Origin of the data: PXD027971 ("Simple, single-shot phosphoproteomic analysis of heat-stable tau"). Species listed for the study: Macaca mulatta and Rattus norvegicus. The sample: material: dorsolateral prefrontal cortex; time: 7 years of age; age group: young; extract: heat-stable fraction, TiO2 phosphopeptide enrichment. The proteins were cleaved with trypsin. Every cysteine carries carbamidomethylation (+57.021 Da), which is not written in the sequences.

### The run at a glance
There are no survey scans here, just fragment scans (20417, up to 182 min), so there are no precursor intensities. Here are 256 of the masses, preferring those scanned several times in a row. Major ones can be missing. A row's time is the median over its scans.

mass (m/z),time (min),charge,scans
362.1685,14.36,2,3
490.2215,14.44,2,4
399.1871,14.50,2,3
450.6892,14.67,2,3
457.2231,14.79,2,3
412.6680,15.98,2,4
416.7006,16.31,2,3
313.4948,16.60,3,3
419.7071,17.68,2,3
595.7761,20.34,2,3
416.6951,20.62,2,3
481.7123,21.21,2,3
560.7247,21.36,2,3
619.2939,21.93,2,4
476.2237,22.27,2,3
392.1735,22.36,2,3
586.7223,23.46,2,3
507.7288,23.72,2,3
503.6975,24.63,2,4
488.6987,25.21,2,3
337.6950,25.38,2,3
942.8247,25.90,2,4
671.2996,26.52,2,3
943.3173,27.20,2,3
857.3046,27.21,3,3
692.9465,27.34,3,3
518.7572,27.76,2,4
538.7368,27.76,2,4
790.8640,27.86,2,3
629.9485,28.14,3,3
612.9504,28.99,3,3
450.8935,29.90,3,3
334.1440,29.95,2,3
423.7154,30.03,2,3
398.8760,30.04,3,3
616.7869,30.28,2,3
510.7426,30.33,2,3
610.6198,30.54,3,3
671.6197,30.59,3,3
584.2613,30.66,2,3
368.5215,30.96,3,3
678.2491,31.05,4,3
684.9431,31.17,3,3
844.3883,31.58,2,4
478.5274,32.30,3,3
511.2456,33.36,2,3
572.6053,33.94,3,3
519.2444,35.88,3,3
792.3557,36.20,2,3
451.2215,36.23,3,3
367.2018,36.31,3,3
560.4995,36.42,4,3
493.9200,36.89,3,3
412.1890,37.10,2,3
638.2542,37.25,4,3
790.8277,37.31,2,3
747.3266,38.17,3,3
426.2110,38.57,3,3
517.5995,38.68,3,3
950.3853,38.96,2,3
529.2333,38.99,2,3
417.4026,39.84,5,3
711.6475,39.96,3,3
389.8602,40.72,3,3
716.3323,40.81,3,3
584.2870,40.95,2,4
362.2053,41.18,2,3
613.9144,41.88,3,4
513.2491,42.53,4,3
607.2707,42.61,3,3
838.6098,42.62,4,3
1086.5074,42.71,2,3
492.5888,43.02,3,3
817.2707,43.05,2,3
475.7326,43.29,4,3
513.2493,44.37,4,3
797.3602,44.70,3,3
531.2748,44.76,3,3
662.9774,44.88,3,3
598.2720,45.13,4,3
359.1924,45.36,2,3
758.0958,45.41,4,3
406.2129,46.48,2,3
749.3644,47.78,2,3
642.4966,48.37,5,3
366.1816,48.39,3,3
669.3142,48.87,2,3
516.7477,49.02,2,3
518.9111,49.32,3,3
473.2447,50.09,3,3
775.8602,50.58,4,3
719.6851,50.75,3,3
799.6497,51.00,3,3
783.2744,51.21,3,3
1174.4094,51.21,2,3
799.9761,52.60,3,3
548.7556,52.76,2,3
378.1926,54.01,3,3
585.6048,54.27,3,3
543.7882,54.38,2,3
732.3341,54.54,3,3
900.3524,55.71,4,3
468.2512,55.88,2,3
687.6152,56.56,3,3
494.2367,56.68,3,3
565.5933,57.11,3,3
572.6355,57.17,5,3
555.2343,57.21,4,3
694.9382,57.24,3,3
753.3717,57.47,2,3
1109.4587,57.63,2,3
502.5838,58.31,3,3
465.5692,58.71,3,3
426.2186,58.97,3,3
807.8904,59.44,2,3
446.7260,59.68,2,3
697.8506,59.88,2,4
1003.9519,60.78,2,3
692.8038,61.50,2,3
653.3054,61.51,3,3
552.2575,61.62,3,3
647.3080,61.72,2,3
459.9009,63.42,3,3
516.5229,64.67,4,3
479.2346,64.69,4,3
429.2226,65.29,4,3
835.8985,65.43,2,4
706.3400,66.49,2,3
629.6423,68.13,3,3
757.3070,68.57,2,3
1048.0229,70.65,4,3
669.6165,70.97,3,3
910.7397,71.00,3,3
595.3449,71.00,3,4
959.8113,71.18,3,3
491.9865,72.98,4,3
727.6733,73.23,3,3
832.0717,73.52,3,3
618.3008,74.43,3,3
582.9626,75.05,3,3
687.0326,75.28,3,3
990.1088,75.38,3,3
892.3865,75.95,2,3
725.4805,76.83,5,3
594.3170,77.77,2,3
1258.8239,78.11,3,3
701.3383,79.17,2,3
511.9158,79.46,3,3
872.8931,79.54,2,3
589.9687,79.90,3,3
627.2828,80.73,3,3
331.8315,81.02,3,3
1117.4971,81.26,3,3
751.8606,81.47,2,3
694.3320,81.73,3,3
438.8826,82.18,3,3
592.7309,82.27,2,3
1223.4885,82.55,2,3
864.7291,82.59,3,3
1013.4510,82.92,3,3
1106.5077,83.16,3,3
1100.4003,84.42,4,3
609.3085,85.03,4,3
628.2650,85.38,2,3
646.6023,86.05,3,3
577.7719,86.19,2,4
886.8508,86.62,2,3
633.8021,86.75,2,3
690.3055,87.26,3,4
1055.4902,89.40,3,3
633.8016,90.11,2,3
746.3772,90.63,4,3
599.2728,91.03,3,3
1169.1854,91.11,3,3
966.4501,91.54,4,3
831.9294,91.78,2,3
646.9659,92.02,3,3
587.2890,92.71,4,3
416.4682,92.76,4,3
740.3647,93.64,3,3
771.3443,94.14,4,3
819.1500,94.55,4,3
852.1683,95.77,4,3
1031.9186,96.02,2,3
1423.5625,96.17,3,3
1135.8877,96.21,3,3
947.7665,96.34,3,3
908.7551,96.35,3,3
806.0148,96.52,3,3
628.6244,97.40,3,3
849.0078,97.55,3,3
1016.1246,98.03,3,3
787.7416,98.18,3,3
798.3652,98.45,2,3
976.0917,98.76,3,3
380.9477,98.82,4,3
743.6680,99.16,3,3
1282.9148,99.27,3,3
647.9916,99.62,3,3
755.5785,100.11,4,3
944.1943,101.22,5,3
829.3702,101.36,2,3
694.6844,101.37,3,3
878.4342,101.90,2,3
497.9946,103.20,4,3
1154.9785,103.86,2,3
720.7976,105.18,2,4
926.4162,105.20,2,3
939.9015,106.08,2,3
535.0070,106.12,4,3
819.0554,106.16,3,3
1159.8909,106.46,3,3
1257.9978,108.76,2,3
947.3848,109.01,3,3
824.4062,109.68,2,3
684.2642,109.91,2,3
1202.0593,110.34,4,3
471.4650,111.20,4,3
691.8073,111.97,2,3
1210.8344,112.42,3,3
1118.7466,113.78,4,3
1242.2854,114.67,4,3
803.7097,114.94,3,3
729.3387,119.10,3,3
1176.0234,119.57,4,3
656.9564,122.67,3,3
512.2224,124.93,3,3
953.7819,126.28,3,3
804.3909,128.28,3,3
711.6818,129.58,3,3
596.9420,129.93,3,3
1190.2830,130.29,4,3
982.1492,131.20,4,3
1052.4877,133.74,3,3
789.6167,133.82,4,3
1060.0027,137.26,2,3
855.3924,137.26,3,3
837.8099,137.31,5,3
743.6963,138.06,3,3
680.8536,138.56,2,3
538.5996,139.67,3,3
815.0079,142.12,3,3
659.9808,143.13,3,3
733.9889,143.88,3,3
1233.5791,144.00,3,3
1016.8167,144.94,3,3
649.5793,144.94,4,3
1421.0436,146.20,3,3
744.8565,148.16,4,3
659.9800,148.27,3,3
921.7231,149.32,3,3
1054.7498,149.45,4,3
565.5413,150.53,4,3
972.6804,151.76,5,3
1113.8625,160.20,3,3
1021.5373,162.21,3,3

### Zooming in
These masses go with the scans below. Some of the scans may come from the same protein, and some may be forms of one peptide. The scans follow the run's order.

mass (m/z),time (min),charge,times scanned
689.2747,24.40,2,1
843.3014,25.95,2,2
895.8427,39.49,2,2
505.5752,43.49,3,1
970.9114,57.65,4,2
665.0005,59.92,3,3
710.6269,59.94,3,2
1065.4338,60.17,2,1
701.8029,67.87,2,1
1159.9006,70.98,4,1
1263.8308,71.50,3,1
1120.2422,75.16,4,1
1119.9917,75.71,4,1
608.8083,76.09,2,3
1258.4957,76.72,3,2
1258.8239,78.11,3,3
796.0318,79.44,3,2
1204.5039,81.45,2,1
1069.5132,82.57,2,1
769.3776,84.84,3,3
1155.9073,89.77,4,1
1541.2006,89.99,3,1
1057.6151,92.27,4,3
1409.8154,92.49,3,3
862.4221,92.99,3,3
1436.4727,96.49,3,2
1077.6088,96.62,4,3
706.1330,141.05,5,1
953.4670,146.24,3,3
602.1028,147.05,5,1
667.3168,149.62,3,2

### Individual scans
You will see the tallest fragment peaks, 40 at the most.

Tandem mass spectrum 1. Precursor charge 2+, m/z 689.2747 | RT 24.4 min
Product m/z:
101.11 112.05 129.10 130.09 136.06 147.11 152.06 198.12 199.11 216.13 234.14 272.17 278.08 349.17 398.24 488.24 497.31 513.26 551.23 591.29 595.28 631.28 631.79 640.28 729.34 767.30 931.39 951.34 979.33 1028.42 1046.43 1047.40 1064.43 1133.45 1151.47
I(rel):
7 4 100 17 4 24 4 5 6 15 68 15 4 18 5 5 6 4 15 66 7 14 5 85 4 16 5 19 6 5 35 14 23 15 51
Ions assigned: 147.11 -> y1; 234.14 -> y2; 349.17 -> y3; 551.23 -> y5; 767.30 -> y7; 216.13 -> b2; 129.10 -> y1-H2O; 130.09 -> y1-NH3; 951.34 -> y9-H3PO4; 1064.43 -> y10-H3PO4; 1151.47 -> y11-H3PO4; 198.12 -> b2-H2O; 199.11 -> b2-NH3; 398.24 -> b4-H3PO4; 513.26 -> b5-H3PO4; 729.34 -> b7-H3PO4; 1046.43 -> b10-H3PO4; 1133.45 -> b11-H3PO4; 101.11 -> a1; 640.28 -> precursor-H3PO4++
Candidate sequences: {"KSLS[Phospho]DSESDDSK": "very likely, 95%"}
Source protein: Chromobox 3 (CBX3, H9FPI2)

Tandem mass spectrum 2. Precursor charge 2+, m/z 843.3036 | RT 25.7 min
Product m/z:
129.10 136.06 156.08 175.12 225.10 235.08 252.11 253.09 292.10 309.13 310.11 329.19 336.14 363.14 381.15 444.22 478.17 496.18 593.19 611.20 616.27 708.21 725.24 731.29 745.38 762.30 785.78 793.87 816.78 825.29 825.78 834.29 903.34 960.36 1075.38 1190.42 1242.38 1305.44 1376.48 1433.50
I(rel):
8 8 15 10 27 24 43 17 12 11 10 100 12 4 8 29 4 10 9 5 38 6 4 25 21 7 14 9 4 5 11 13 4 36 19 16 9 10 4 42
Ions assigned: 175.12 -> y1; 329.19 -> y3; 444.22 -> y4; 616.27 -> y6; 731.29 -> y7; 903.34 -> y9; 960.36 -> y10; 1075.38 -> y11; 1190.42 -> y12; 1305.44 -> y13; 1376.48 -> y14; 1433.50 -> y15; 785.78 -> y16++; 253.09 -> b2; 310.11 -> b3; 381.15 -> b4; 496.18 -> b5; 611.20 -> b6; 1242.38 -> b13; 235.08 -> b2-H2O; 292.10 -> b3-H2O; 363.14 -> b4-H2O; 478.17 -> b5-H2O; 593.19 -> b6-H2O; 225.10 -> a2; 834.29 -> precursor-H2O++
Candidate sequences: {"N[Deamidated]HGADDDGGDDGDDGPR": "near certain, 99%"}
Source protein: SPARC-like protein 1 (SPARCL1, F6R2E7)

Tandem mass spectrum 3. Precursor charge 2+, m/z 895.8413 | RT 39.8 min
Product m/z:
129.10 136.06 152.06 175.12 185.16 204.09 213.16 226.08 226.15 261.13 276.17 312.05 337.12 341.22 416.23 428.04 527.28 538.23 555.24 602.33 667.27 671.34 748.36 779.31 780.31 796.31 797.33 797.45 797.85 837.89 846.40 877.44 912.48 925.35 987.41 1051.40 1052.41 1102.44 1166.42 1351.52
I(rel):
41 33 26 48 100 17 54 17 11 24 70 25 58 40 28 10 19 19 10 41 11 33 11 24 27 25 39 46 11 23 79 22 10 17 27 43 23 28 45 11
Ions assigned: 175.12 -> y1; 276.17 -> y2; 538.23 -> y4; 667.27 -> y5; 796.31 -> y6; 925.35 -> y7; 213.16 -> b2; 527.28 -> b5; 1051.40 -> y9-H3PO4; 1166.42 -> y10-H3PO4; 1351.52 -> y12-H3PO4; 797.33 -> y14-H3PO4++; 185.16 -> a2
Candidate sequences: {"VIENADGS[Phospho]EEEM[Oxidation]DTR": "near certain, 99%"}
Source protein: Myosin-11 (MYH11, F6SL60)

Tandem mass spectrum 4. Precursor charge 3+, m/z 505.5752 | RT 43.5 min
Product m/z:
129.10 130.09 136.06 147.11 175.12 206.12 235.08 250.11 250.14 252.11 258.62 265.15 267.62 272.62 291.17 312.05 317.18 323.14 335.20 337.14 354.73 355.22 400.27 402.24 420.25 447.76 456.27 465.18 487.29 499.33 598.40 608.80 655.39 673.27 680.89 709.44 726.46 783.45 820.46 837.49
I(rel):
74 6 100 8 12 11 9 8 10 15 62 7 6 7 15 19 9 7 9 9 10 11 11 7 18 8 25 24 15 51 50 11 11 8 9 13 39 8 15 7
Ions assigned: 147.11 -> y1; 400.27 -> y3; 499.33 -> y4; 598.40 -> y5; 726.46 -> y6; 252.11 -> b2; 129.10 -> y1-H2O; 130.09 -> y1-NH3; 709.44 -> y6-NH3; 355.22 -> y6-NH3++; 837.49 -> y7-H2O; 235.08 -> b2-NH3; 465.18 -> b5-H3PO4
Candidate sequences: {"NHGSS[Phospho]PEQVVRPK": "likely, 65%", "NHGS[Phospho]SPEQVVRPK": "long shot, 35%"}
Source protein: RING-type E3 ubiquitin transferase (PJA2, I0FWU1)

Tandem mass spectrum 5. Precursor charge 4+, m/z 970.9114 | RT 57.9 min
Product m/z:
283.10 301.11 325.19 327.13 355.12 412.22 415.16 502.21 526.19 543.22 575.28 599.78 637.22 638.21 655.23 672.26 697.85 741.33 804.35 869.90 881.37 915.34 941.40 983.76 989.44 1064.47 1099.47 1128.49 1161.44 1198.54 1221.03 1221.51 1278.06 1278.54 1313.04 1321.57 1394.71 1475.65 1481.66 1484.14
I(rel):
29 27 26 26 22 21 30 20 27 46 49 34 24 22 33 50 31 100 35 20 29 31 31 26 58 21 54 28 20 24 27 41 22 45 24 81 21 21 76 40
Ions assigned: 575.28 -> y5; 804.35 -> y7; 941.40 -> y8; 1099.47 -> y10; 1198.54 -> y11; 599.78 -> y11++; 1481.66 -> y14; 741.33 -> y14++; 869.90 -> y16++; 1221.03 -> y22++; 1278.06 -> y23++; 1321.57 -> y24++; 881.37 -> y24+++; 989.44 -> y27+++; 301.11 -> b3; 415.16 -> b4; 543.22 -> b5; 672.26 -> b6; 915.34 -> b8; 1313.04 -> y24-NH3++; 283.10 -> b3-H2O; 526.19 -> b5-NH3; 655.23 -> b6-NH3; 1221.51 -> b11-H2O; 325.19 -> int. PNI; 327.13 -> int. DPN; 412.22 -> int. PNIS
Candidate sequences: {"DQGNQEQDPNISNGEEEEEKEPGEVGTHNDNQEGK": "very likely, 90%"}
Source protein: SPARC-like protein 1 (SPARCL1, F6R2E7)

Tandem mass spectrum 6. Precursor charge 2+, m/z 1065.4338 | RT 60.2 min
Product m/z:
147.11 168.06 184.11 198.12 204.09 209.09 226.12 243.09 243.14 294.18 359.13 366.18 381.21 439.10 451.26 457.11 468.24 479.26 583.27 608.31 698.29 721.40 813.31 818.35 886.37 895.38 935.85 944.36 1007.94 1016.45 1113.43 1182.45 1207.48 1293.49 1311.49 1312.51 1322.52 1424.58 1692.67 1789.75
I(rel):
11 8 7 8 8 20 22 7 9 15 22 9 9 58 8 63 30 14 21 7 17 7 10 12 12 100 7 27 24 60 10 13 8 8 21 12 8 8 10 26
Ions assigned: 147.11 -> y1; 294.18 -> y2; 381.21 -> y3; 468.24 -> y4; 583.27 -> y5; 698.29 -> y6; 813.31 -> y7; 1113.43 -> y10; 944.36 -> y17++; 243.14 -> b2; 608.31 -> b6; 721.40 -> b7; 1182.45 -> y11-H3PO4; 1311.49 -> y12-H3PO4; 1424.58 -> y13-H3PO4; 818.35 -> y15-H3PO4++; 1692.67 -> y16-H3PO4; 1789.75 -> y17-H3PO4; 895.38 -> y17-H3PO4++; 935.85 -> y17-NH3++; 226.12 -> b2-NH3; 1016.45 -> precursor-H3PO4++; 366.18 -> int. PGPN
Candidate sequences: {"NKPGPNIES[Phospho]GNEDDDSSFK": "near certain, 99%"}
Source protein: Eukaryotic translation initiation factor 5B (EIF5B, A0A5F7ZUP7)

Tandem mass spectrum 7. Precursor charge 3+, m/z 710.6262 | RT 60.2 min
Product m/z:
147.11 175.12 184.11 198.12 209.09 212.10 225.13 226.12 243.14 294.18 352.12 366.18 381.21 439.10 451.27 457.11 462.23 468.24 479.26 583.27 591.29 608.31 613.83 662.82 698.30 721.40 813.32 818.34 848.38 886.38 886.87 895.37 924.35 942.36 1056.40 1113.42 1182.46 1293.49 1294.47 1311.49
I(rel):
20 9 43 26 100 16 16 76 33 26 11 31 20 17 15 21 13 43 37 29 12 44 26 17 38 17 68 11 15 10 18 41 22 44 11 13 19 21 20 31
The same neutral mass as scan 6, at another charge and at about the same time. Shared peaks include that scan's y1, y2, y3, y4, y5, y6, y7 and y10.
Ions assigned: 147.11 -> y1; 294.18 -> y2; 381.21 -> y3; 468.24 -> y4; 583.27 -> y5; 698.30 -> y6; 813.32 -> y7; 942.36 -> y8; 1056.40 -> y9; 1113.42 -> y10; 243.14 -> b2; 608.31 -> b6; 721.40 -> b7; 924.35 -> y8-H2O; 1182.46 -> y11-H3PO4; 1311.49 -> y12-H3PO4; 818.34 -> y15-H3PO4++; 895.37 -> y17-H3PO4++; 225.13 -> b2-H2O; 226.12 -> b2-NH3; 591.29 -> b6-NH3; 184.11 -> int. PN-CO; 212.10 -> int. PN; 366.18 -> int. PGPN; 479.26 -> int. PGPNI
Candidate sequences: {"NKPGPNIES[Phospho]GNEDDDSSFK": "near certain, 99%"}
Source protein: Eukaryotic translation initiation factor 5B (EIF5B, A0A5F7ZUP7)

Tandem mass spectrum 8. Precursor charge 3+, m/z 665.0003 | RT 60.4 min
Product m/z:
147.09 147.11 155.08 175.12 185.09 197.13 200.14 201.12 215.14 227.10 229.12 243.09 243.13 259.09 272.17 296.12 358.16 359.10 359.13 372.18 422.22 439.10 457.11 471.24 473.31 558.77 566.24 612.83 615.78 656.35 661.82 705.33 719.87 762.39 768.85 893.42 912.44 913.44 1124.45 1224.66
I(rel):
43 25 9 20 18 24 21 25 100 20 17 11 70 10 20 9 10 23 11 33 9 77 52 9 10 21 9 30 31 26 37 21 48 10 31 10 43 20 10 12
Ions assigned: 147.11 -> y1; 473.31 -> y4; 661.82 -> y12++; 705.33 -> y13++; 243.13 -> b2; 372.18 -> b3; 471.24 -> b4; 1224.66 -> y12-H3PO4; 612.83 -> y12-H3PO4++; 656.35 -> y13-H3PO4++; 215.14 -> a2; 358.16 -> int. EEV
Candidate sequences: {"IEEVLSPEGSPSKS[Phospho]PTKK": "likely, 65%", "IEEVLSPEGSPS[Phospho]KSPTKK": "long shot, 10%", "IEEVLSPEGS[Phospho]PSKSPTKK": "long shot, 10%"}
Source protein: Gamma-adducin isoform a (ADD3, I0FKC7)

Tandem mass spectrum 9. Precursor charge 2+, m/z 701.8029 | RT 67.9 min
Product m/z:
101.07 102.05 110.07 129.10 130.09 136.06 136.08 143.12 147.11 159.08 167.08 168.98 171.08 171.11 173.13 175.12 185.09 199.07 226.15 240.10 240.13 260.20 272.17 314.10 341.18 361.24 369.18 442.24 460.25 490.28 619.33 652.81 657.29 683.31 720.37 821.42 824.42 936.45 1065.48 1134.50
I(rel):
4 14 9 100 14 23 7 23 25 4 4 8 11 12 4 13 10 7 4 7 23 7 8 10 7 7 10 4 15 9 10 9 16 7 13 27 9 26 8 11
Ions assigned: 147.11 -> y1; 260.20 -> y2; 361.24 -> y3; 490.28 -> y4; 619.33 -> y5; 720.37 -> y6; 821.42 -> y7; 936.45 -> y8; 1065.48 -> y9; 171.11 -> b2; 129.10 -> y1-H2O; 130.09 -> y1-NH3; 1134.50 -> y10-H3PO4; 240.13 -> b3-H3PO4; 369.18 -> b4-H3PO4; 143.12 -> a2; 652.81 -> precursor-H3PO4++; 102.05 -> imm(E)
Candidate sequences: {"GLS[Phospho]EDTTEETLK": "near certain, 99%"}
Source protein: Nucleolin (NCL, H9H3Z4)

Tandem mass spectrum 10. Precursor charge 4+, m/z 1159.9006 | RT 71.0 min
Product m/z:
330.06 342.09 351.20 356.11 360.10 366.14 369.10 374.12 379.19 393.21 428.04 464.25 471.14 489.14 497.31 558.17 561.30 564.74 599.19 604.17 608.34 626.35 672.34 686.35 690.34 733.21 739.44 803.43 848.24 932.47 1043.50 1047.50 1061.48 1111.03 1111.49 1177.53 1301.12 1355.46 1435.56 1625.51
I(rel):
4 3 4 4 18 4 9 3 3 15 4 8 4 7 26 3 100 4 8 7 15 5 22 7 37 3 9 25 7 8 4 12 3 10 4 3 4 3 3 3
Ions assigned: 393.21 -> y3; 464.25 -> y4; 561.30 -> y5; 690.34 -> y6; 803.43 -> y7; 932.47 -> y8; 1047.50 -> y9; 686.35 -> b6; 497.31 -> y5-CH4SO; 626.35 -> y6-CH4SO; 672.34 -> y6-H2O; 564.74 -> b10-H3PO4++; 342.09 -> int. EDD-H2O; 356.11 -> int. DEE-H2O; 360.10 -> int. EDD; 374.12 -> int. DEE; 489.14 -> int. EEDD
Candidate sequences: {"NAKKEDS[Phospho]DEEEEDDS[Phospho]EEDDEDDEDEDEDEDEIEPAVM[Oxidation]K": "toss-up, 60%"}
Source protein: Nucleolin (NCL, H9H3Z4), if the peptide is right

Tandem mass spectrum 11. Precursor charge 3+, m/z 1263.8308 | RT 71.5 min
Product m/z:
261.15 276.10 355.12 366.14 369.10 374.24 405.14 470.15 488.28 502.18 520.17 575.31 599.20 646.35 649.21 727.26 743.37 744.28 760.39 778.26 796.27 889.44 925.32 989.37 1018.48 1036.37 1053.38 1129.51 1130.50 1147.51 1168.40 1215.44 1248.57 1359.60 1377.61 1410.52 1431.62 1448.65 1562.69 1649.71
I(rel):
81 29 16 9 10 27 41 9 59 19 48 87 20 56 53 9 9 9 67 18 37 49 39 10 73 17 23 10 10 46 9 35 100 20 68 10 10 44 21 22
Ions assigned: 261.15 -> y2; 374.24 -> y3; 488.28 -> y4; 575.31 -> y5; 646.35 -> y6; 760.39 -> y7; 889.44 -> y8; 1018.48 -> y9; 1147.51 -> y10; 1248.57 -> y11; 1377.61 -> y12; 1448.65 -> y13; 1562.69 -> y14; 1649.71 -> y15; 276.10 -> b2; 405.14 -> b3; 520.17 -> b4; 649.21 -> b5; 796.27 -> b6; 925.32 -> b7; 1053.38 -> b8; 1168.40 -> b9; 1410.52 -> b11; 743.37 -> y7-NH3; 1129.51 -> y10-H2O; 1130.50 -> y10-NH3; 1359.60 -> y12-H2O; 1431.62 -> y13-NH3; 778.26 -> b6-H2O; 1036.37 -> b8-NH3; 502.18 -> int. QEDE
Candidate sequences: {"M[Oxidation]QEDEFEQDNQEQEDDNSNAETEEENASNINK": "near certain, 99%"}
Source protein: SPARC-like protein 1 (SPARCL1, F6R2E7)

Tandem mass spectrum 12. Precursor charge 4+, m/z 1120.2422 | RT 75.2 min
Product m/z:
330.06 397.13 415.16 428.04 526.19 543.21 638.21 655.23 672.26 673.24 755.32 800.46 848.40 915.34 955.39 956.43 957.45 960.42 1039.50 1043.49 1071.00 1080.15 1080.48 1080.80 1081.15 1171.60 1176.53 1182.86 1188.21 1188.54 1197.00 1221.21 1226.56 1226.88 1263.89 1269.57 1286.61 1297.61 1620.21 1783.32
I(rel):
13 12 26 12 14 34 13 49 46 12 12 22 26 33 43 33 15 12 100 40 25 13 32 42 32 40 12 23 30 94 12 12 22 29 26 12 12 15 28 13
Against scan 5, the neutral mass is about 597.32 Da heavier. Recurring here: that scan's b4, b5, b6 and b8. Moved by the same mass, divided by the ion's charge: that scan's y24++ to 1620.21 (y29++ here), y24+++ to 1080.48 (y29+++ here), y27+++ to 1188.54 (y32+++ here).
Ions assigned: 800.46 -> y7; 1171.60 -> y10; 1286.61 -> y11; 848.40 -> y15++; 1039.50 -> y19++; 1620.21 -> y29++; 1080.48 -> y29+++; 1188.54 -> y32+++; 1226.88 -> y33+++; 1269.57 -> y34+++; 415.16 -> b4; 543.21 -> b5; 672.26 -> b6; 915.34 -> b8; 526.19 -> b5-NH3; 655.23 -> b6-NH3
Candidate sequences: {"DQGNQEQDPNISN[Deamidated]GEEEEEKEPGEVGTHNDNQEGKTELPR": "likely, 70%", "DQGNQEQDPNISNGEEEEEKEPGEVGTHNDNQEGKTELPR picked at isotope +1": "long shot, 10%"}
Source protein: SPARC-like protein 1 (SPARCL1, F6R2E7), if the peptide is right

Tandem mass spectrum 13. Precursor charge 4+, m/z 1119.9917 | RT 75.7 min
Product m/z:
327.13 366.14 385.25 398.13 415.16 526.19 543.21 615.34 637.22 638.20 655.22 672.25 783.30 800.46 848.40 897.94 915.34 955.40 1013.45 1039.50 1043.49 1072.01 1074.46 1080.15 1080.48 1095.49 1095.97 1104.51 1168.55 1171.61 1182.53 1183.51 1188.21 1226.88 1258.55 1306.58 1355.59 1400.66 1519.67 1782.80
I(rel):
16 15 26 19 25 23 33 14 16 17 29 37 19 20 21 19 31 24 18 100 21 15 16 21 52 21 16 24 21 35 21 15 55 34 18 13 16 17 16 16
Against scan 5, the neutral mass is about 596.32 Da heavier. The peaks in common include that scan's b4, b5, b6 and b8. Shifted by that mass, divided by the ion's charge: that scan's y5 to 1171.61 (y10 here), y7 to 1400.66 (y12 here), y11++ to 897.94 (y16++ here), y14++ to 1039.50 (y19++ here), y24+++ to 1080.15 (y29+++ here).
Ions assigned: 385.25 -> y3; 615.34 -> y5; 800.46 -> y7; 1171.61 -> y10; 1400.66 -> y12; 848.40 -> y15++; 897.94 -> y16++; 1039.50 -> y19++; 1080.15 -> y29+++; 1188.21 -> y32+++; 415.16 -> b4; 543.21 -> b5; 672.25 -> b6; 915.34 -> b8; 398.13 -> b4-NH3; 526.19 -> b5-NH3; 655.22 -> b6-NH3; 783.30 -> b7-NH3; 327.13 -> int. DPN; 1080.48 -> y29+++ 13C
Candidate sequences: {"DQGNQEQDPNISNGEEEEEKEPGEVGTHNDNQEGKTELPR": "very likely, 90%"}
Source protein: SPARC-like protein 1 (SPARCL1, F6R2E7)

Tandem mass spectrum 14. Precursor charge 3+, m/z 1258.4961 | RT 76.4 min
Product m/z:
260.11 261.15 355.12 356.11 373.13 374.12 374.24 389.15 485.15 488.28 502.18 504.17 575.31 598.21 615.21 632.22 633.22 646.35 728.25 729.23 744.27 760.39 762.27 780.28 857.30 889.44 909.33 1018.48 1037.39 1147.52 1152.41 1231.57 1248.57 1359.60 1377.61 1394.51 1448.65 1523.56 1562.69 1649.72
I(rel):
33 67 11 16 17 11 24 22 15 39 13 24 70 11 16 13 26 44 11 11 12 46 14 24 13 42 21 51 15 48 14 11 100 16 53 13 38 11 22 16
Relative to scan 11, this peptide measures about 16.00 Da lighter. Shared peaks include that scan's y8, y9, y10, y11, y12, y13, y14 and y15. Shifted by that mass: that scan's b3 to 389.15, b4 to 504.17, b5 to 633.22, b6 to 780.28, b7 to 909.33.
Ions assigned: 261.15 -> y2; 374.24 -> y3; 488.28 -> y4; 575.31 -> y5; 646.35 -> y6; 760.39 -> y7; 889.44 -> y8; 1018.48 -> y9; 1147.52 -> y10; 1248.57 -> y11; 1377.61 -> y12; 1448.65 -> y13; 1562.69 -> y14; 1649.72 -> y15; 260.11 -> b2; 389.15 -> b3; 504.17 -> b4; 633.22 -> b5; 780.28 -> b6; 909.33 -> b7; 1037.39 -> b8; 1152.41 -> b9; 1394.51 -> b11; 1523.56 -> b12; 1359.60 -> y12-H2O; 615.21 -> b5-H2O; 762.27 -> b6-H2O; 355.12 -> int. QED-H2O; 356.11 -> int. EDE-H2O; 373.13 -> int. QED; 374.12 -> int. EDE; 502.18 -> int. QEDE
Candidate sequences: {"MQEDEFEQDNQEQEDDNSNAETEEENASNINK": "near certain, 99%"}
Source protein: SPARC-like protein 1 (SPARCL1, F6R2E7)

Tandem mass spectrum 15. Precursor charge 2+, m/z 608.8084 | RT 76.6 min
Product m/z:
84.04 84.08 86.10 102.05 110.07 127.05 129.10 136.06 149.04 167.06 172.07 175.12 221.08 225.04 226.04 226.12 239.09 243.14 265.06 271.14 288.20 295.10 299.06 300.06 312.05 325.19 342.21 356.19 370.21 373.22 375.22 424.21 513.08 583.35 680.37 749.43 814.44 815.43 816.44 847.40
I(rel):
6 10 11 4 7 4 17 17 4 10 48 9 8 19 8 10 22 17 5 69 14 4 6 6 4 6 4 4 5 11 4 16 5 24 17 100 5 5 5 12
Ions assigned: 175.12 -> y1; 373.22 -> y3; 583.35 -> y5; 847.40 -> y7; 424.21 -> y7++; 172.07 -> b2; 271.14 -> b3; 370.21 -> b4; 356.19 -> y3-NH3; 749.43 -> y7-H3PO4; 375.22 -> y7-H3PO4++; 243.14 -> a3; 342.21 -> a4; 265.06 -> int. PS[Phospho]; 86.10 -> imm(L/I)
Candidate sequences: {"GNVVPS[Phospho]PLPTR": "near certain, 99%"}
Source protein: Calcium-regulated heat-stable protein 1 (CARHSP1, F7F6H6)

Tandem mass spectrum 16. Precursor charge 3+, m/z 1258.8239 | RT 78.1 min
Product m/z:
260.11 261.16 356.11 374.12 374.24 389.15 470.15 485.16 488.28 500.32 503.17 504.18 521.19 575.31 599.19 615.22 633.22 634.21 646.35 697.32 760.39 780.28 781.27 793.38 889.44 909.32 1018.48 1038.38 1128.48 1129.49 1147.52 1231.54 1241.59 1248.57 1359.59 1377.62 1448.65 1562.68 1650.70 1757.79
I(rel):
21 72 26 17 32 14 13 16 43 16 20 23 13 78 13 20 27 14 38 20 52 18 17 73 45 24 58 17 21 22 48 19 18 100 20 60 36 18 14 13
Ions assigned: 261.16 -> y2; 374.24 -> y3; 488.28 -> y4; 575.31 -> y5; 646.35 -> y6; 760.39 -> y7; 889.44 -> y8; 1018.48 -> y9; 1147.52 -> y10; 1248.57 -> y11; 1377.62 -> y12; 1448.65 -> y13; 1562.68 -> y14; 260.11 -> b2; 389.15 -> b3; 504.18 -> b4; 633.22 -> b5; 780.28 -> b6; 909.32 -> b7; 1231.54 -> y11-NH3; 1359.59 -> y12-H2O; 356.11 -> int. EDE-H2O; 374.12 -> int. EDE; 521.19 -> int. EDEF
Candidate sequences: {"MQEDEFEQDNQEQEDDNSNAETEEENASNINK picked at isotope +1": "long shot, 30%", "MQEDEFEQ[Deamidated]DNQEQEDDNSNAETEEENASNINK": "long shot, 15%", "MQEDEFEQDN[Deamidated]QEQEDDNSNAETEEENASNINK": "long shot, 15%", "MQEDEFEQDNQEQEDDN[Deamidated]SNAETEEENASNINK": "long shot, 10%"}
Source protein: SPARC-like protein 1 (SPARCL1, F6R2E7), if the peptide is right

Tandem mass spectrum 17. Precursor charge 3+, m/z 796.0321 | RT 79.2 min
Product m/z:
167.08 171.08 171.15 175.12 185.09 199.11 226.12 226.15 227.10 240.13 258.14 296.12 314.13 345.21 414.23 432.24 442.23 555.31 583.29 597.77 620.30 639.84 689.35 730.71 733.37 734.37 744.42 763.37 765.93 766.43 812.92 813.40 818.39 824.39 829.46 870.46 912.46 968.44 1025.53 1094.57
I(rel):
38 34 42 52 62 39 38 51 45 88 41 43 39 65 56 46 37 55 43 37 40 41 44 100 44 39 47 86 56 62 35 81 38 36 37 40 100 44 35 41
Ions assigned: 345.21 -> y3; 432.24 -> y4; 744.42 -> y7; 968.44 -> y9; 597.77 -> y11++; 185.09 -> b2; 314.13 -> b3; 442.23 -> b4; 555.31 -> b5; 813.40 -> b7; 912.46 -> b8; 414.23 -> y4-H2O; 870.46 -> y9-H3PO4; 167.08 -> b2-H2O; 296.12 -> b3-H2O; 1094.57 -> b10-H3PO4; 689.35 -> b13-H3PO4++; 763.37 -> precursor-H3PO4+++; 199.11 -> int. PT; 227.10 -> int. PE; 240.13 -> int. EK-H2O; 258.14 -> int. EK
Candidate sequences: {"SPEKIEEVLS[Phospho]PEGS[Phospho]PSKSPTK": "likely, 80%", "SPEKIEEVLS[Phospho]PEGSPSKS[Phospho]PTK": "long shot, 15%"}
Source protein: Gamma-adducin isoform a (ADD3, I0FKC7)

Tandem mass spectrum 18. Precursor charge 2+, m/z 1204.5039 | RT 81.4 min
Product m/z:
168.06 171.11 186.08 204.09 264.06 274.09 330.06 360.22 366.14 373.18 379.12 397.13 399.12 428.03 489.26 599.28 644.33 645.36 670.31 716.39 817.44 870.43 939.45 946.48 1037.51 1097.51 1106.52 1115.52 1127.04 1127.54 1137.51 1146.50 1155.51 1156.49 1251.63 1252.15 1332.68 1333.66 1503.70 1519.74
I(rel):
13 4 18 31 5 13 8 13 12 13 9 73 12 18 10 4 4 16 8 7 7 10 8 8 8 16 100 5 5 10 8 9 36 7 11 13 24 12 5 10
Ions assigned: 360.22 -> y3; 489.26 -> y4; 645.36 -> y6; 716.39 -> y7; 817.44 -> y8; 946.48 -> y9; 373.18 -> b3; 599.28 -> b5; 670.31 -> b6; 870.43 -> b8; 939.45 -> b9-H3PO4; 1155.51 -> precursor-H3PO4++
Candidate sequences: {"SERPEASLS[Phospho]S[Phospho]EEETAGVENVK": "very likely, 95%"}
Source protein: Protein tyrosine phosphatase receptor type N2 (PTPRN2, F6UWH5)

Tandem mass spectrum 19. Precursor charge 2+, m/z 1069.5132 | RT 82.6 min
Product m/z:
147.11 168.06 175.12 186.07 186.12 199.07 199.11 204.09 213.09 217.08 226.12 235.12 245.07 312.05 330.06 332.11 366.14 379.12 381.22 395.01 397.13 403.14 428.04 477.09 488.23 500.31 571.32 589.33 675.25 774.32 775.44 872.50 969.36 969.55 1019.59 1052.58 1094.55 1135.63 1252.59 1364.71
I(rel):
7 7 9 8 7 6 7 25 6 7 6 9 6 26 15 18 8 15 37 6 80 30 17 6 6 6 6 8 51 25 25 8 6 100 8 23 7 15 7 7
Ions assigned: 147.11 -> y1; 381.22 -> y3; 775.44 -> y7; 872.50 -> y8; 969.55 -> y9; 217.08 -> b2; 332.11 -> b3; 403.14 -> b4; 675.25 -> b7; 774.32 -> b8; 1052.58 -> y10-H3PO4; 199.07 -> b2-H2O; 235.12 -> int. PH; 589.33 -> int. PPPPSI
Candidate sequences: {"[Acetyl]-SSDASQGVITT[Phospho]PPPPSIPHK": "very likely, 95%"}
Source protein: Gamma-adducin isoform a (ADD3, I0FKC7)

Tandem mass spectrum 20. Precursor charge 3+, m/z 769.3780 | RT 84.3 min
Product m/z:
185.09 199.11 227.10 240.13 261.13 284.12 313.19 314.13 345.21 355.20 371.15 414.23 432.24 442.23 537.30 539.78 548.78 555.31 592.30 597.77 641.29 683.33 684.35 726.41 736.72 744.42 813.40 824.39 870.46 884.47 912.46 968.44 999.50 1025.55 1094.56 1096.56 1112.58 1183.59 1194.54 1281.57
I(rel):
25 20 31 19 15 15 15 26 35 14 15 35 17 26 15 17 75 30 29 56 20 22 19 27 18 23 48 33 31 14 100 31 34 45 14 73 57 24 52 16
Ions assigned: 345.21 -> y3; 824.39 -> y7; 968.44 -> y9; 1194.54 -> y11; 597.77 -> y11++; 1281.57 -> y12; 641.29 -> y12++; 185.09 -> b2; 314.13 -> b3; 442.23 -> b4; 555.31 -> b5; 813.40 -> b7; 912.46 -> b8; 1025.55 -> b9; 1112.58 -> b10; 414.23 -> y4-H3PO4; 726.41 -> y7-H3PO4; 870.46 -> y9-H3PO4; 999.50 -> y10-H3PO4; 1096.56 -> y11-H3PO4; 548.78 -> y11-H3PO4++; 1183.59 -> y12-H3PO4; 592.30 -> y12-H3PO4++; 537.30 -> b5-H2O; 1094.56 -> b10-H2O; 884.47 -> a8; 736.72 -> precursor-H3PO4+++; 199.11 -> int. PT; 227.10 -> int. PE; 284.12 -> int. PEG; 313.19 -> int. PSK; 355.20 -> int. PEK; 371.15 -> int. SPEG
Candidate sequences: {"SPEKIEEVLSPEGSPSKS[Phospho]PTK": "toss-up, 40%", "SPEKIEEVLSPEGS[Phospho]PSKSPTK": "long shot, 35%", "SPEKIEEVLSPEGSPS[Phospho]KSPTK": "long shot, 20%"}
Source protein: Gamma-adducin isoform a (ADD3, I0FKC7)

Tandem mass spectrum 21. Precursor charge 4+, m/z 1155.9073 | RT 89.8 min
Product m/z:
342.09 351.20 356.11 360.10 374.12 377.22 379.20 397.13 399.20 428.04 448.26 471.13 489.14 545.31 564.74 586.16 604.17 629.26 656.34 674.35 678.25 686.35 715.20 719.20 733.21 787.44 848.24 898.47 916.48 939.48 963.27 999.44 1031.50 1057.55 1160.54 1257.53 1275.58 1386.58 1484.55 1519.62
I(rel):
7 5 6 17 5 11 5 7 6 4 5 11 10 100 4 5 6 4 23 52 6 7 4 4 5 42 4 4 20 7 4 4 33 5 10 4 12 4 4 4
Ions assigned: 377.22 -> y3; 448.26 -> y4; 545.31 -> y5; 674.35 -> y6; 787.44 -> y7; 916.48 -> y8; 1031.50 -> y9; 1160.54 -> y10; 1275.58 -> y11; 1519.62 -> y13; 686.35 -> b6; 678.25 -> b11++; 1484.55 -> b12; 656.34 -> y6-H2O; 898.47 -> y8-H2O; 999.44 -> b9-H3PO4; 564.74 -> b10-H3PO4++; 1257.53 -> b11-H3PO4; 629.26 -> b11-H3PO4++; 1386.58 -> b12-H3PO4; 342.09 -> int. EDD-H2O; 356.11 -> int. DEE-H2O; 360.10 -> int. EDD; 374.12 -> int. DEE; 399.20 -> int. PAVM; 489.14 -> int. EEDD
Candidate sequences: {"NAKKEDS[Phospho]DEEEEDDS[Phospho]EEDDEDDEDEDEDEDEIEPAVMK": "very likely, 90%"}
Source protein: Nucleolin (NCL, H9H3Z4)

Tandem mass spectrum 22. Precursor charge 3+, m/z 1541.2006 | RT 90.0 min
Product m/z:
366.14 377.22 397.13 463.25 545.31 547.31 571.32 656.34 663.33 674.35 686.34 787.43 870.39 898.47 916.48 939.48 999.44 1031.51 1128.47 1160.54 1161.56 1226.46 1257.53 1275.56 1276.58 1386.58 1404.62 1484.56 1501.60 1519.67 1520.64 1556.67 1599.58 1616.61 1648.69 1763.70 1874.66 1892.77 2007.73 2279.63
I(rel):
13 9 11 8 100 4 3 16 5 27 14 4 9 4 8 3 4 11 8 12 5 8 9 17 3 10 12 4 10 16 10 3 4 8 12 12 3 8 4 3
Ions assigned: 377.22 -> y3; 545.31 -> y5; 674.35 -> y6; 787.43 -> y7; 916.48 -> y8; 1031.51 -> y9; 1160.54 -> y10; 1275.56 -> y11; 1404.62 -> y12; 1519.67 -> y13; 1648.69 -> y14; 1763.70 -> y15; 1892.77 -> y16; 571.32 -> b5; 686.34 -> b6; 1226.46 -> b10; 1484.56 -> b12; 1599.58 -> b13; 656.34 -> y6-H2O; 898.47 -> y8-H2O; 870.39 -> b8-H3PO4; 999.44 -> b9-H3PO4; 1128.47 -> b10-H3PO4; 1257.53 -> b11-H3PO4; 1386.58 -> b12-H3PO4; 1501.60 -> b13-H3PO4; 1616.61 -> b14-H3PO4
Candidate sequences: {"NAKKEDS[Phospho]DEEEEDDS[Phospho]EEDDEDDEDEDEDEDEIEPAVMK picked at isotope +1": "near certain, 99%"}
Source protein: Nucleolin (NCL, H9H3Z4)

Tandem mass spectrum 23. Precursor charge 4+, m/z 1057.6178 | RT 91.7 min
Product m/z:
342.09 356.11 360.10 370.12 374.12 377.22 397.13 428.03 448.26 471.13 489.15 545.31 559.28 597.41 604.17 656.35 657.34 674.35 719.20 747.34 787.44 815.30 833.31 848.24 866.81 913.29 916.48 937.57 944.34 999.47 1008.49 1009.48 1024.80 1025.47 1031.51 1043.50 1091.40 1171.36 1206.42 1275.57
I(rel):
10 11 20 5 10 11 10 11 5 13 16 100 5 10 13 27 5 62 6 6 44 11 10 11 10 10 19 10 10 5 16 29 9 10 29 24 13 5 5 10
Compared with scan 21, this peptide measures about 393.16 Da lighter. The peaks in common include scan 21's y3, y4, y5, y6, y7, y8, y9 and y11. Moved by the same mass: scan 21's b12 to 1091.40 (b9 here).
Ions assigned: 377.22 -> y3; 448.26 -> y4; 545.31 -> y5; 674.35 -> y6; 787.44 -> y7; 916.48 -> y8; 1031.51 -> y9; 1275.57 -> y11; 833.31 -> b7; 1091.40 -> b9; 1206.42 -> b10; 656.35 -> y6-H2O; 815.30 -> b7-H2O; 944.34 -> b8-H2O; 342.09 -> int. EDD-H2O; 356.11 -> int. DEE-H2O; 360.10 -> int. EDD; 374.12 -> int. DEE; 489.15 -> int. EEDD
Candidate sequences: {"KEDSDEEEEDDS[Phospho]EEDDEDDEDEDEDEDEIEPAVMK": "very likely, 85%"}
Source protein: Nucleolin (NCL, H9H3Z4)

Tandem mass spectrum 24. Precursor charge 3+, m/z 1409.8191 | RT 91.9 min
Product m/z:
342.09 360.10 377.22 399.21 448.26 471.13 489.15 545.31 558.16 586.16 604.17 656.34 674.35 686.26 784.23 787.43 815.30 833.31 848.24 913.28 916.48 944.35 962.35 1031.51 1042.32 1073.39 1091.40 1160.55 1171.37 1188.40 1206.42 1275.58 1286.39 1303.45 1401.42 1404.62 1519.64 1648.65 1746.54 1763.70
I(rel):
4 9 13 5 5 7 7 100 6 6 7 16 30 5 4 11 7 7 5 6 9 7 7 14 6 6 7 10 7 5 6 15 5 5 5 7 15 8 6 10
Same neutral mass as scan 23, at another charge and at about the same time. A modification may sit on another residue here, which would move the fragments between the two sites. The peaks in common include that scan's y3, y4, y5, y6, y7, y8, y9 and y11.
Ions assigned: 377.22 -> y3; 448.26 -> y4; 545.31 -> y5; 674.35 -> y6; 787.43 -> y7; 916.48 -> y8; 1031.51 -> y9; 1160.55 -> y10; 1275.58 -> y11; 1404.62 -> y12; 1519.64 -> y13; 1763.70 -> y15; 784.23 -> b6; 913.28 -> b7; 1042.32 -> b8; 1171.37 -> b9; 1286.39 -> b10; 1401.42 -> b11; 1746.54 -> b14; 656.34 -> y6-H2O; 686.26 -> b6-H3PO4; 815.30 -> b7-H3PO4; 944.35 -> b8-H3PO4; 1073.39 -> b9-H3PO4; 1188.40 -> b10-H3PO4; 1303.45 -> b11-H3PO4; 342.09 -> int. EDD-H2O; 360.10 -> int. EDD; 399.21 -> int. PAVM; 489.15 -> int. EEDD
Candidate sequences: {"KEDS[Phospho]DEEEEDDSEEDDEDDEDEDEDEDEIEPAVMK": "near certain, 99%"}
Source protein: Nucleolin (NCL, H9H3Z4)

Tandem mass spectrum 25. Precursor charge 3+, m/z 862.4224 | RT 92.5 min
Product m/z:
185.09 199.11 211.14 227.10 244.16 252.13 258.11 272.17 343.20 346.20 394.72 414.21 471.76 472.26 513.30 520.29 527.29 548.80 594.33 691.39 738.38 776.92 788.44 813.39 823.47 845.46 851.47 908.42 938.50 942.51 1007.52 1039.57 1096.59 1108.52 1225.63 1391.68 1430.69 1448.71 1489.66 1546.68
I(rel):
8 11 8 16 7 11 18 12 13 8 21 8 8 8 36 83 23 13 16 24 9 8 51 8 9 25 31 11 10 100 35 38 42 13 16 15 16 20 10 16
Ions assigned: 272.17 -> y2; 594.33 -> y6; 691.39 -> y7; 346.20 -> y7++; 788.44 -> y8; 394.72 -> y8++; 845.46 -> y9; 942.51 -> y10; 471.76 -> y10++; 1039.57 -> y11; 520.29 -> y11++; 1096.59 -> y12; 548.80 -> y12++; 1225.63 -> y13; 258.11 -> b3; 414.21 -> b4; 527.29 -> b5; 738.38 -> b7; 851.47 -> b8; 938.50 -> b9; 1489.66 -> b14; 1546.68 -> b15; 1007.52 -> b10-H3PO4; 1391.68 -> b14-H3PO4; 1448.71 -> b15-H3PO4; 823.47 -> a8; 185.09 -> int. PS; 211.14 -> int. LP; 252.13 -> int. GPP; 472.26 -> y10++ 13C
Candidate sequences: {"AADRLPNLSS[Phospho]PSAEGPPGPPPGPAPR": "very likely, 90%"}
Source protein: Target of myb1 membrane trafficking protein (TOM1, F6QK45)

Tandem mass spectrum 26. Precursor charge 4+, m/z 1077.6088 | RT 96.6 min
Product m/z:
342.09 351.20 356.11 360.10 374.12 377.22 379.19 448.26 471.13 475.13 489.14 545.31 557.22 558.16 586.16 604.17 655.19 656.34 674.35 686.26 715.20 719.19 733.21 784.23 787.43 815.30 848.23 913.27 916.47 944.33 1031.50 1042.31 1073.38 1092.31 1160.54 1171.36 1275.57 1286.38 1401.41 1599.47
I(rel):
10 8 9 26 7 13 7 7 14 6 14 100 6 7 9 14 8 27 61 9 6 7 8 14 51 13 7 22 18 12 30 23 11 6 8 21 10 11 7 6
Relative to scan 23, this peptide measures about 79.96 Da heavier. Recurring here: that scan's y3, y4, y5, y6, y7, y8, y9 and y11. Shifted by that mass: scan 23's b7 to 913.27, b9 to 1171.36, b10 to 1286.38.
Ions assigned: 377.22 -> y3; 448.26 -> y4; 545.31 -> y5; 674.35 -> y6; 787.43 -> y7; 916.47 -> y8; 1031.50 -> y9; 1160.54 -> y10; 1275.57 -> y11; 655.19 -> b5; 784.23 -> b6; 913.27 -> b7; 1042.31 -> b8; 1171.36 -> b9; 1286.38 -> b10; 1401.41 -> b11; 656.34 -> y6-H2O; 557.22 -> b5-H3PO4; 686.26 -> b6-H3PO4; 815.30 -> b7-H3PO4; 944.33 -> b8-H3PO4; 1073.38 -> b9-H3PO4; 1599.47 -> b13-H3PO4; 342.09 -> int. EDD-H2O; 356.11 -> int. DEE-H2O; 360.10 -> int. EDD; 374.12 -> int. DEE; 475.13 -> int. DDED; 489.14 -> int. EEDD
Candidate sequences: {"KEDS[Phospho]DEEEEDDS[Phospho]EEDDEDDEDEDEDEDEIEPAVMK": "near certain, 99%"}
Source protein: Nucleolin (NCL, H9H3Z4)

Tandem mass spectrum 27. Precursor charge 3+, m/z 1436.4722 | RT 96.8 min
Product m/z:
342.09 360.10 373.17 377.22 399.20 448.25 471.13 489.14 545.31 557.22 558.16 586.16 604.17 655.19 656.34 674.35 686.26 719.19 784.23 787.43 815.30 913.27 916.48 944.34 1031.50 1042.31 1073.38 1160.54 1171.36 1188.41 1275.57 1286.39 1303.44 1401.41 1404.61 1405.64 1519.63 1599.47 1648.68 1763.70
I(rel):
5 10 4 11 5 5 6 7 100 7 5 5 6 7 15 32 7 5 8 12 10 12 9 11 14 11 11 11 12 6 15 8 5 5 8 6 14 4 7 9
The same neutral mass as scan 26, at another charge and at about the same time. Recurring here: scan 26's y4, y5, y6, y7, y8, y9, y10 and y11.
Ions assigned: 377.22 -> y3; 448.25 -> y4; 545.31 -> y5; 674.35 -> y6; 787.43 -> y7; 916.48 -> y8; 1031.50 -> y9; 1160.54 -> y10; 1275.57 -> y11; 1404.61 -> y12; 1519.63 -> y13; 1648.68 -> y14; 1763.70 -> y15; 373.17 -> b3; 655.19 -> b5; 784.23 -> b6; 913.27 -> b7; 1042.31 -> b8; 1171.36 -> b9; 1286.39 -> b10; 1401.41 -> b11; 656.34 -> y6-H2O; 557.22 -> b5-H3PO4; 686.26 -> b6-H3PO4; 815.30 -> b7-H3PO4; 944.34 -> b8-H3PO4; 1073.38 -> b9-H3PO4; 1188.41 -> b10-H3PO4; 1303.44 -> b11-H3PO4; 1599.47 -> b13-H3PO4; 342.09 -> int. EDD-H2O; 360.10 -> int. EDD; 399.20 -> int. PAVM; 489.14 -> int. EEDD
Candidate sequences: {"KEDS[Phospho]DEEEEDDS[Phospho]EEDDEDDEDEDEDEDEIEPAVMK": "near certain, 99%"}
Source protein: Nucleolin (NCL, H9H3Z4)

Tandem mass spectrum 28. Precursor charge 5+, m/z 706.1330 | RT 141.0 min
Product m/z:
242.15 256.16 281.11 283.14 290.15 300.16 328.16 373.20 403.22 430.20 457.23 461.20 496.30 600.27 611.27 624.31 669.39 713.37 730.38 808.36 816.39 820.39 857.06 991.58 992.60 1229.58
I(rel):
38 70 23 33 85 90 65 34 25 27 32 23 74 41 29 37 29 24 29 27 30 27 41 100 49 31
Ions assigned: 373.20 -> y3; 669.39 -> y6; 991.58 -> y9; 496.30 -> y9++; 328.16 -> b4; 730.38 -> b8; 242.15 -> y4-H2O++; 600.27 -> b7-NH3; 300.16 -> a4; 256.16 -> int. AAL; 290.15 -> int. FAA
Candidate sequences: {"GGNVFAALIQDQS[Phospho]EEEDEEEKHPPKPAKPEK": "toss-up, 60%"}
Source protein: ATP binding cassette subfamily F member 1 (ABCF1, A0A1D5QHA7), if the peptide is right

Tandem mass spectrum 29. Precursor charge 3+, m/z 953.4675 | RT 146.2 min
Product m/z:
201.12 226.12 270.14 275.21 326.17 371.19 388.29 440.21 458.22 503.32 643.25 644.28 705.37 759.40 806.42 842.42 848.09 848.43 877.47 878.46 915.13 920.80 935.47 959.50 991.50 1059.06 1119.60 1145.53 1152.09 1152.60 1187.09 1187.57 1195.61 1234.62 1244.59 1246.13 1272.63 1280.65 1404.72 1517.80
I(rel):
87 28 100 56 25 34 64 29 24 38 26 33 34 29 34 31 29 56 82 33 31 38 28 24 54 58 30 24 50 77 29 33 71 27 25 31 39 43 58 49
Ions assigned: 275.21 -> y2; 388.29 -> y3; 503.32 -> y4; 705.37 -> y6; 806.42 -> y7; 877.47 -> y8; 991.50 -> y9; 1119.60 -> y10; 1234.62 -> y11; 1404.72 -> y13; 1517.80 -> y14; 759.40 -> y14++; 1059.06 -> y19++; 1152.09 -> y21++; 1195.61 -> y22++; 1246.13 -> y23++; 201.12 -> b2; 1187.09 -> y22-NH3++; 1280.65 -> y24-H3PO4++; 270.14 -> b3-H3PO4; 371.19 -> b4-H3PO4; 458.22 -> b5-H3PO4; 644.28 -> b7-H3PO4; 920.80 -> precursor-H3PO4+++; 1152.60 -> y21++ 13C
Candidate sequences: {"SLS[Phospho]TSGESLYHVLGLDKNATSDDIKK": "very likely, 95%"}
Source protein: DnaJ homolog subfamily C member 5 (Dnajc5, P60905, Rattus norvegicus)

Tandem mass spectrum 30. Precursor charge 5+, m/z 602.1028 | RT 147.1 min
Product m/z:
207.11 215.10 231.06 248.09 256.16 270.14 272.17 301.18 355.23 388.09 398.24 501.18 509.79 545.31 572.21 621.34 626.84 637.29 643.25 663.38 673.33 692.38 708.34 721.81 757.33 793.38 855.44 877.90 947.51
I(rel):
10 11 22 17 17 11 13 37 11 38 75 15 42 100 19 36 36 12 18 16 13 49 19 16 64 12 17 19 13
Ions assigned: 301.18 -> y3; 398.24 -> y4; 663.38 -> y7; 509.79 -> y10++; 545.31 -> y11++; 626.84 -> y12++; 215.10 -> b2; 721.81 -> b12++; 757.33 -> b13++; 877.90 -> b16++; 708.34 -> b13-H3PO4++; 256.16 -> int. AAL
Candidate sequences: {"VDSS[Phospho]VERHHLMAALGAYAAQRPPAPPGK": "toss-up, 45%", "VDS[Phospho]SVERHHLMAALGAYAAQRPPAPPGK": "toss-up, 45%"}
Source protein: Protein tyrosine phosphatase receptor type N2 (PTPRN2, F6UWH5)

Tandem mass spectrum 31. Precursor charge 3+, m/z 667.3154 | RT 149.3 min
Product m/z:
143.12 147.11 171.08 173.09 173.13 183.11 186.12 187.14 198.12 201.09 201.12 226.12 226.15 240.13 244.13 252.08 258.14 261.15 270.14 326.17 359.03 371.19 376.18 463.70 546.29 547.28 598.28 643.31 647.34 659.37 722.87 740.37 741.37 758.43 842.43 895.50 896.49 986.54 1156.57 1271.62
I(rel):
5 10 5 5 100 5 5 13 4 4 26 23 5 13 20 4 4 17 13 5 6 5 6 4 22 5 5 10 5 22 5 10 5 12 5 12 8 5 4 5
Ions assigned: 261.15 -> y2; 376.18 -> y3; 546.29 -> y5; 659.37 -> y6; 758.43 -> y7; 895.50 -> y8; 722.87 -> y13++; 201.12 -> b2; 244.13 -> y2-NH3; 183.11 -> b2-H2O; 270.14 -> b3-H3PO4; 371.19 -> b4-H3PO4; 173.13 -> a2
Candidate sequences: {"SLS[Phospho]TSGESLYHVLGLDKN": "toss-up, 60%", "SLSTS[Phospho]GESLYHVLGLDKN": "long shot, 15%", "SLST[Phospho]SGESLYHVLGLDKN": "long shot, 10%", "SLSTSGES[Phospho]LYHVLGLDKN": "long shot, 5%"}
Source protein: DnaJ homolog subfamily C member 5 (Dnajc5, P60905, Rattus norvegicus)

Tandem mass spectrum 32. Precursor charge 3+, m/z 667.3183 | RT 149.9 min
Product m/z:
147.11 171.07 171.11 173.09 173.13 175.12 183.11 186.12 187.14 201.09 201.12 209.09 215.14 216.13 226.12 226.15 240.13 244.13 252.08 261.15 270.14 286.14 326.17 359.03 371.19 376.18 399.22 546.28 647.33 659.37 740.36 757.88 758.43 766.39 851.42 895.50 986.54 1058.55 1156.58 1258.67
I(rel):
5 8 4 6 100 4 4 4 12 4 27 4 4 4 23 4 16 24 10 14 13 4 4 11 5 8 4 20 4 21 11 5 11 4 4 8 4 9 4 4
Relative to scan 29, this peptide measures about 858.45 Da lighter. The peaks in common include scan 29's b2. Shifted by that mass, divided by the ion's charge: that scan's y10 to 261.15 (y2 here), y11 to 376.18 (y3 here), y13 to 546.28 (y5 here), y14 to 659.37 (y6 here), y22++ to 766.39 (y14++ here).
Ions assigned: 261.15 -> y2; 376.18 -> y3; 546.28 -> y5; 659.37 -> y6; 758.43 -> y7; 895.50 -> y8; 1058.55 -> y9; 1258.67 -> y11; 766.39 -> y14++; 201.12 -> b2; 244.13 -> y2-NH3; 757.88 -> y14-NH3++; 851.42 -> y16-H3PO4++; 183.11 -> b2-H2O; 270.14 -> b3-H3PO4; 371.19 -> b4-H3PO4; 173.13 -> a2; 171.11 -> int. LG; 286.14 -> int. GLD; 399.22 -> int. LGLD
Candidate sequences: {"SLS[Phospho]TSGESLYHVLGLDKN": "likely, 80%", "SLST[Phospho]SGESLYHVLGLDKN": "long shot, 15%"}
Source protein: DnaJ homolog subfamily C member 5 (Dnajc5, P60905, Rattus norvegicus)

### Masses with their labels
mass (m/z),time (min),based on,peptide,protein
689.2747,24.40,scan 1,KSLS[Phospho]DSESDDSK,CBX3
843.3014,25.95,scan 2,N[Deamidated]HGADDDGGDDGDDGPR,SPARCL1
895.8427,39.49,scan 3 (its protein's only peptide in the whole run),VIENADGS[Phospho]EEEM[Oxidation]DTR,MYH11 (rests on one peptide)
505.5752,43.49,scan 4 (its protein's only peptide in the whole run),NHGSS[Phospho]PEQVVRPK (site uncertain),PJA2 (rests on one peptide)
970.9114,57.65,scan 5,DQGNQEQDPNISNGEEEEEKEPGEVGTHNDNQEGK,SPARCL1
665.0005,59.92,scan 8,IEEVLSPEGSPSKS[Phospho]PTKK (site uncertain),ADD3
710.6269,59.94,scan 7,NKPGPNIES[Phospho]GNEDDDSSFK,EIF5B
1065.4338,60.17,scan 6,NKPGPNIES[Phospho]GNEDDDSSFK,EIF5B
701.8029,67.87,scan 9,GLS[Phospho]EDTTEETLK,NCL
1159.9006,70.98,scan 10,NAKKEDS[Phospho]DEEEEDDS[Phospho]EEDDEDDEDEDEDEDEIEPAVM[Oxidation]K (uncertain),"NCL, if the peptide is right"
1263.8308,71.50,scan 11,M[Oxidation]QEDEFEQDNQEQEDDNSNAETEEENASNINK,SPARCL1
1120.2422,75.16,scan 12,DQGNQEQDPNISN[Deamidated]GEEEEEKEPGEVGTHNDNQEGKTELPR (uncertain),"SPARCL1, if the peptide is right"
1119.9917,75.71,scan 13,DQGNQEQDPNISNGEEEEEKEPGEVGTHNDNQEGKTELPR,SPARCL1
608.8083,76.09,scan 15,GNVVPS[Phospho]PLPTR,CARHSP1
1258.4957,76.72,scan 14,MQEDEFEQDNQEQEDDNSNAETEEENASNINK,SPARCL1
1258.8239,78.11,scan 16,MQEDEFEQDNQEQEDDNSNAETEEENASNINK picked at isotope +1 (only a guess),"SPARCL1, if the peptide is right"
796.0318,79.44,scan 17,SPEKIEEVLS[Phospho]PEGS[Phospho]PSKSPTK (site uncertain),ADD3
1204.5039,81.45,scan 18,SERPEASLS[Phospho]S[Phospho]EEETAGVENVK,PTPRN2
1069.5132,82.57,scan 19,[Acetyl]-SSDASQGVITT[Phospho]PPPPSIPHK,ADD3
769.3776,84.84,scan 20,SPEKIEEVLSPEGSPSKS[Phospho]PTK (site uncertain),ADD3
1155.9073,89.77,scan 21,NAKKEDS[Phospho]DEEEEDDS[Phospho]EEDDEDDEDEDEDEDEIEPAVMK,NCL
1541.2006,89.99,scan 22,NAKKEDS[Phospho]DEEEEDDS[Phospho]EEDDEDDEDEDEDEDEIEPAVMK picked at isotope +1,NCL
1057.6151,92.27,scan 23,KEDSDEEEEDDS[Phospho]EEDDEDDEDEDEDEDEIEPAVMK,NCL
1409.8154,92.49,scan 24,KEDS[Phospho]DEEEEDDSEEDDEDDEDEDEDEDEIEPAVMK,NCL
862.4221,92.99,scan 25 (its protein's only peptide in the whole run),AADRLPNLSS[Phospho]PSAEGPPGPPPGPAPR,TOM1 (rests on one peptide)
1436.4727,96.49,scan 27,KEDS[Phospho]DEEEEDDS[Phospho]EEDDEDDEDEDEDEDEIEPAVMK,NCL
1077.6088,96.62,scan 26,KEDS[Phospho]DEEEEDDS[Phospho]EEDDEDDEDEDEDEDEIEPAVMK,NCL
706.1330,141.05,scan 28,GGNVFAALIQDQS[Phospho]EEEDEEEKHPPKPAKPEK (uncertain),"ABCF1, if the peptide is right"
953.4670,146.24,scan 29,SLS[Phospho]TSGESLYHVLGLDKNATSDDIKK,Dnajc5
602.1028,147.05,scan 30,VDSS[Phospho]VERHHLMAALGAYAAQRPPAPPGK (site uncertain),PTPRN2
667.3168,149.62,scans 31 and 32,SLS[Phospho]TSGESLYHVLGLDKN (site uncertain),Dnajc5

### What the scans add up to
- Scans 2, 5, 11, 13 and 14: 4 peptides of SPARC-like protein 1 (SPARCL1, F6R2E7). These scans cover residues 187-226, 256-287 and 335-351 of its 673 residues. Scans 12 and 16 may belong here too.
- Scans 8, 17, 19 and 20: 3 peptides of Gamma-adducin isoform a (ADD3, I0FKC7). These scans cover residues 2-21 and 664-685 of its 706 residues.
- Scans 9, 21, 22, 23, 24, 26 and 27: 3 peptides of Nucleolin (NCL, H9H3Z4). These scans cover residues 139-176 and 579-590 of its 711 residues. Scan 10 may belong here too.
- Scans 18 and 30: 2 peptides of Protein tyrosine phosphatase receptor type N2 (PTPRN2, F6UWH5). These scans cover residues 233-260 and 428-448 of its 1015 residues.
- Scans 29, 31 and 32: 2 peptides of DnaJ homolog subfamily C member 5 (Dnajc5, P60905, Rattus norvegicus). These scans cover residues 8-33 of its 198 residues.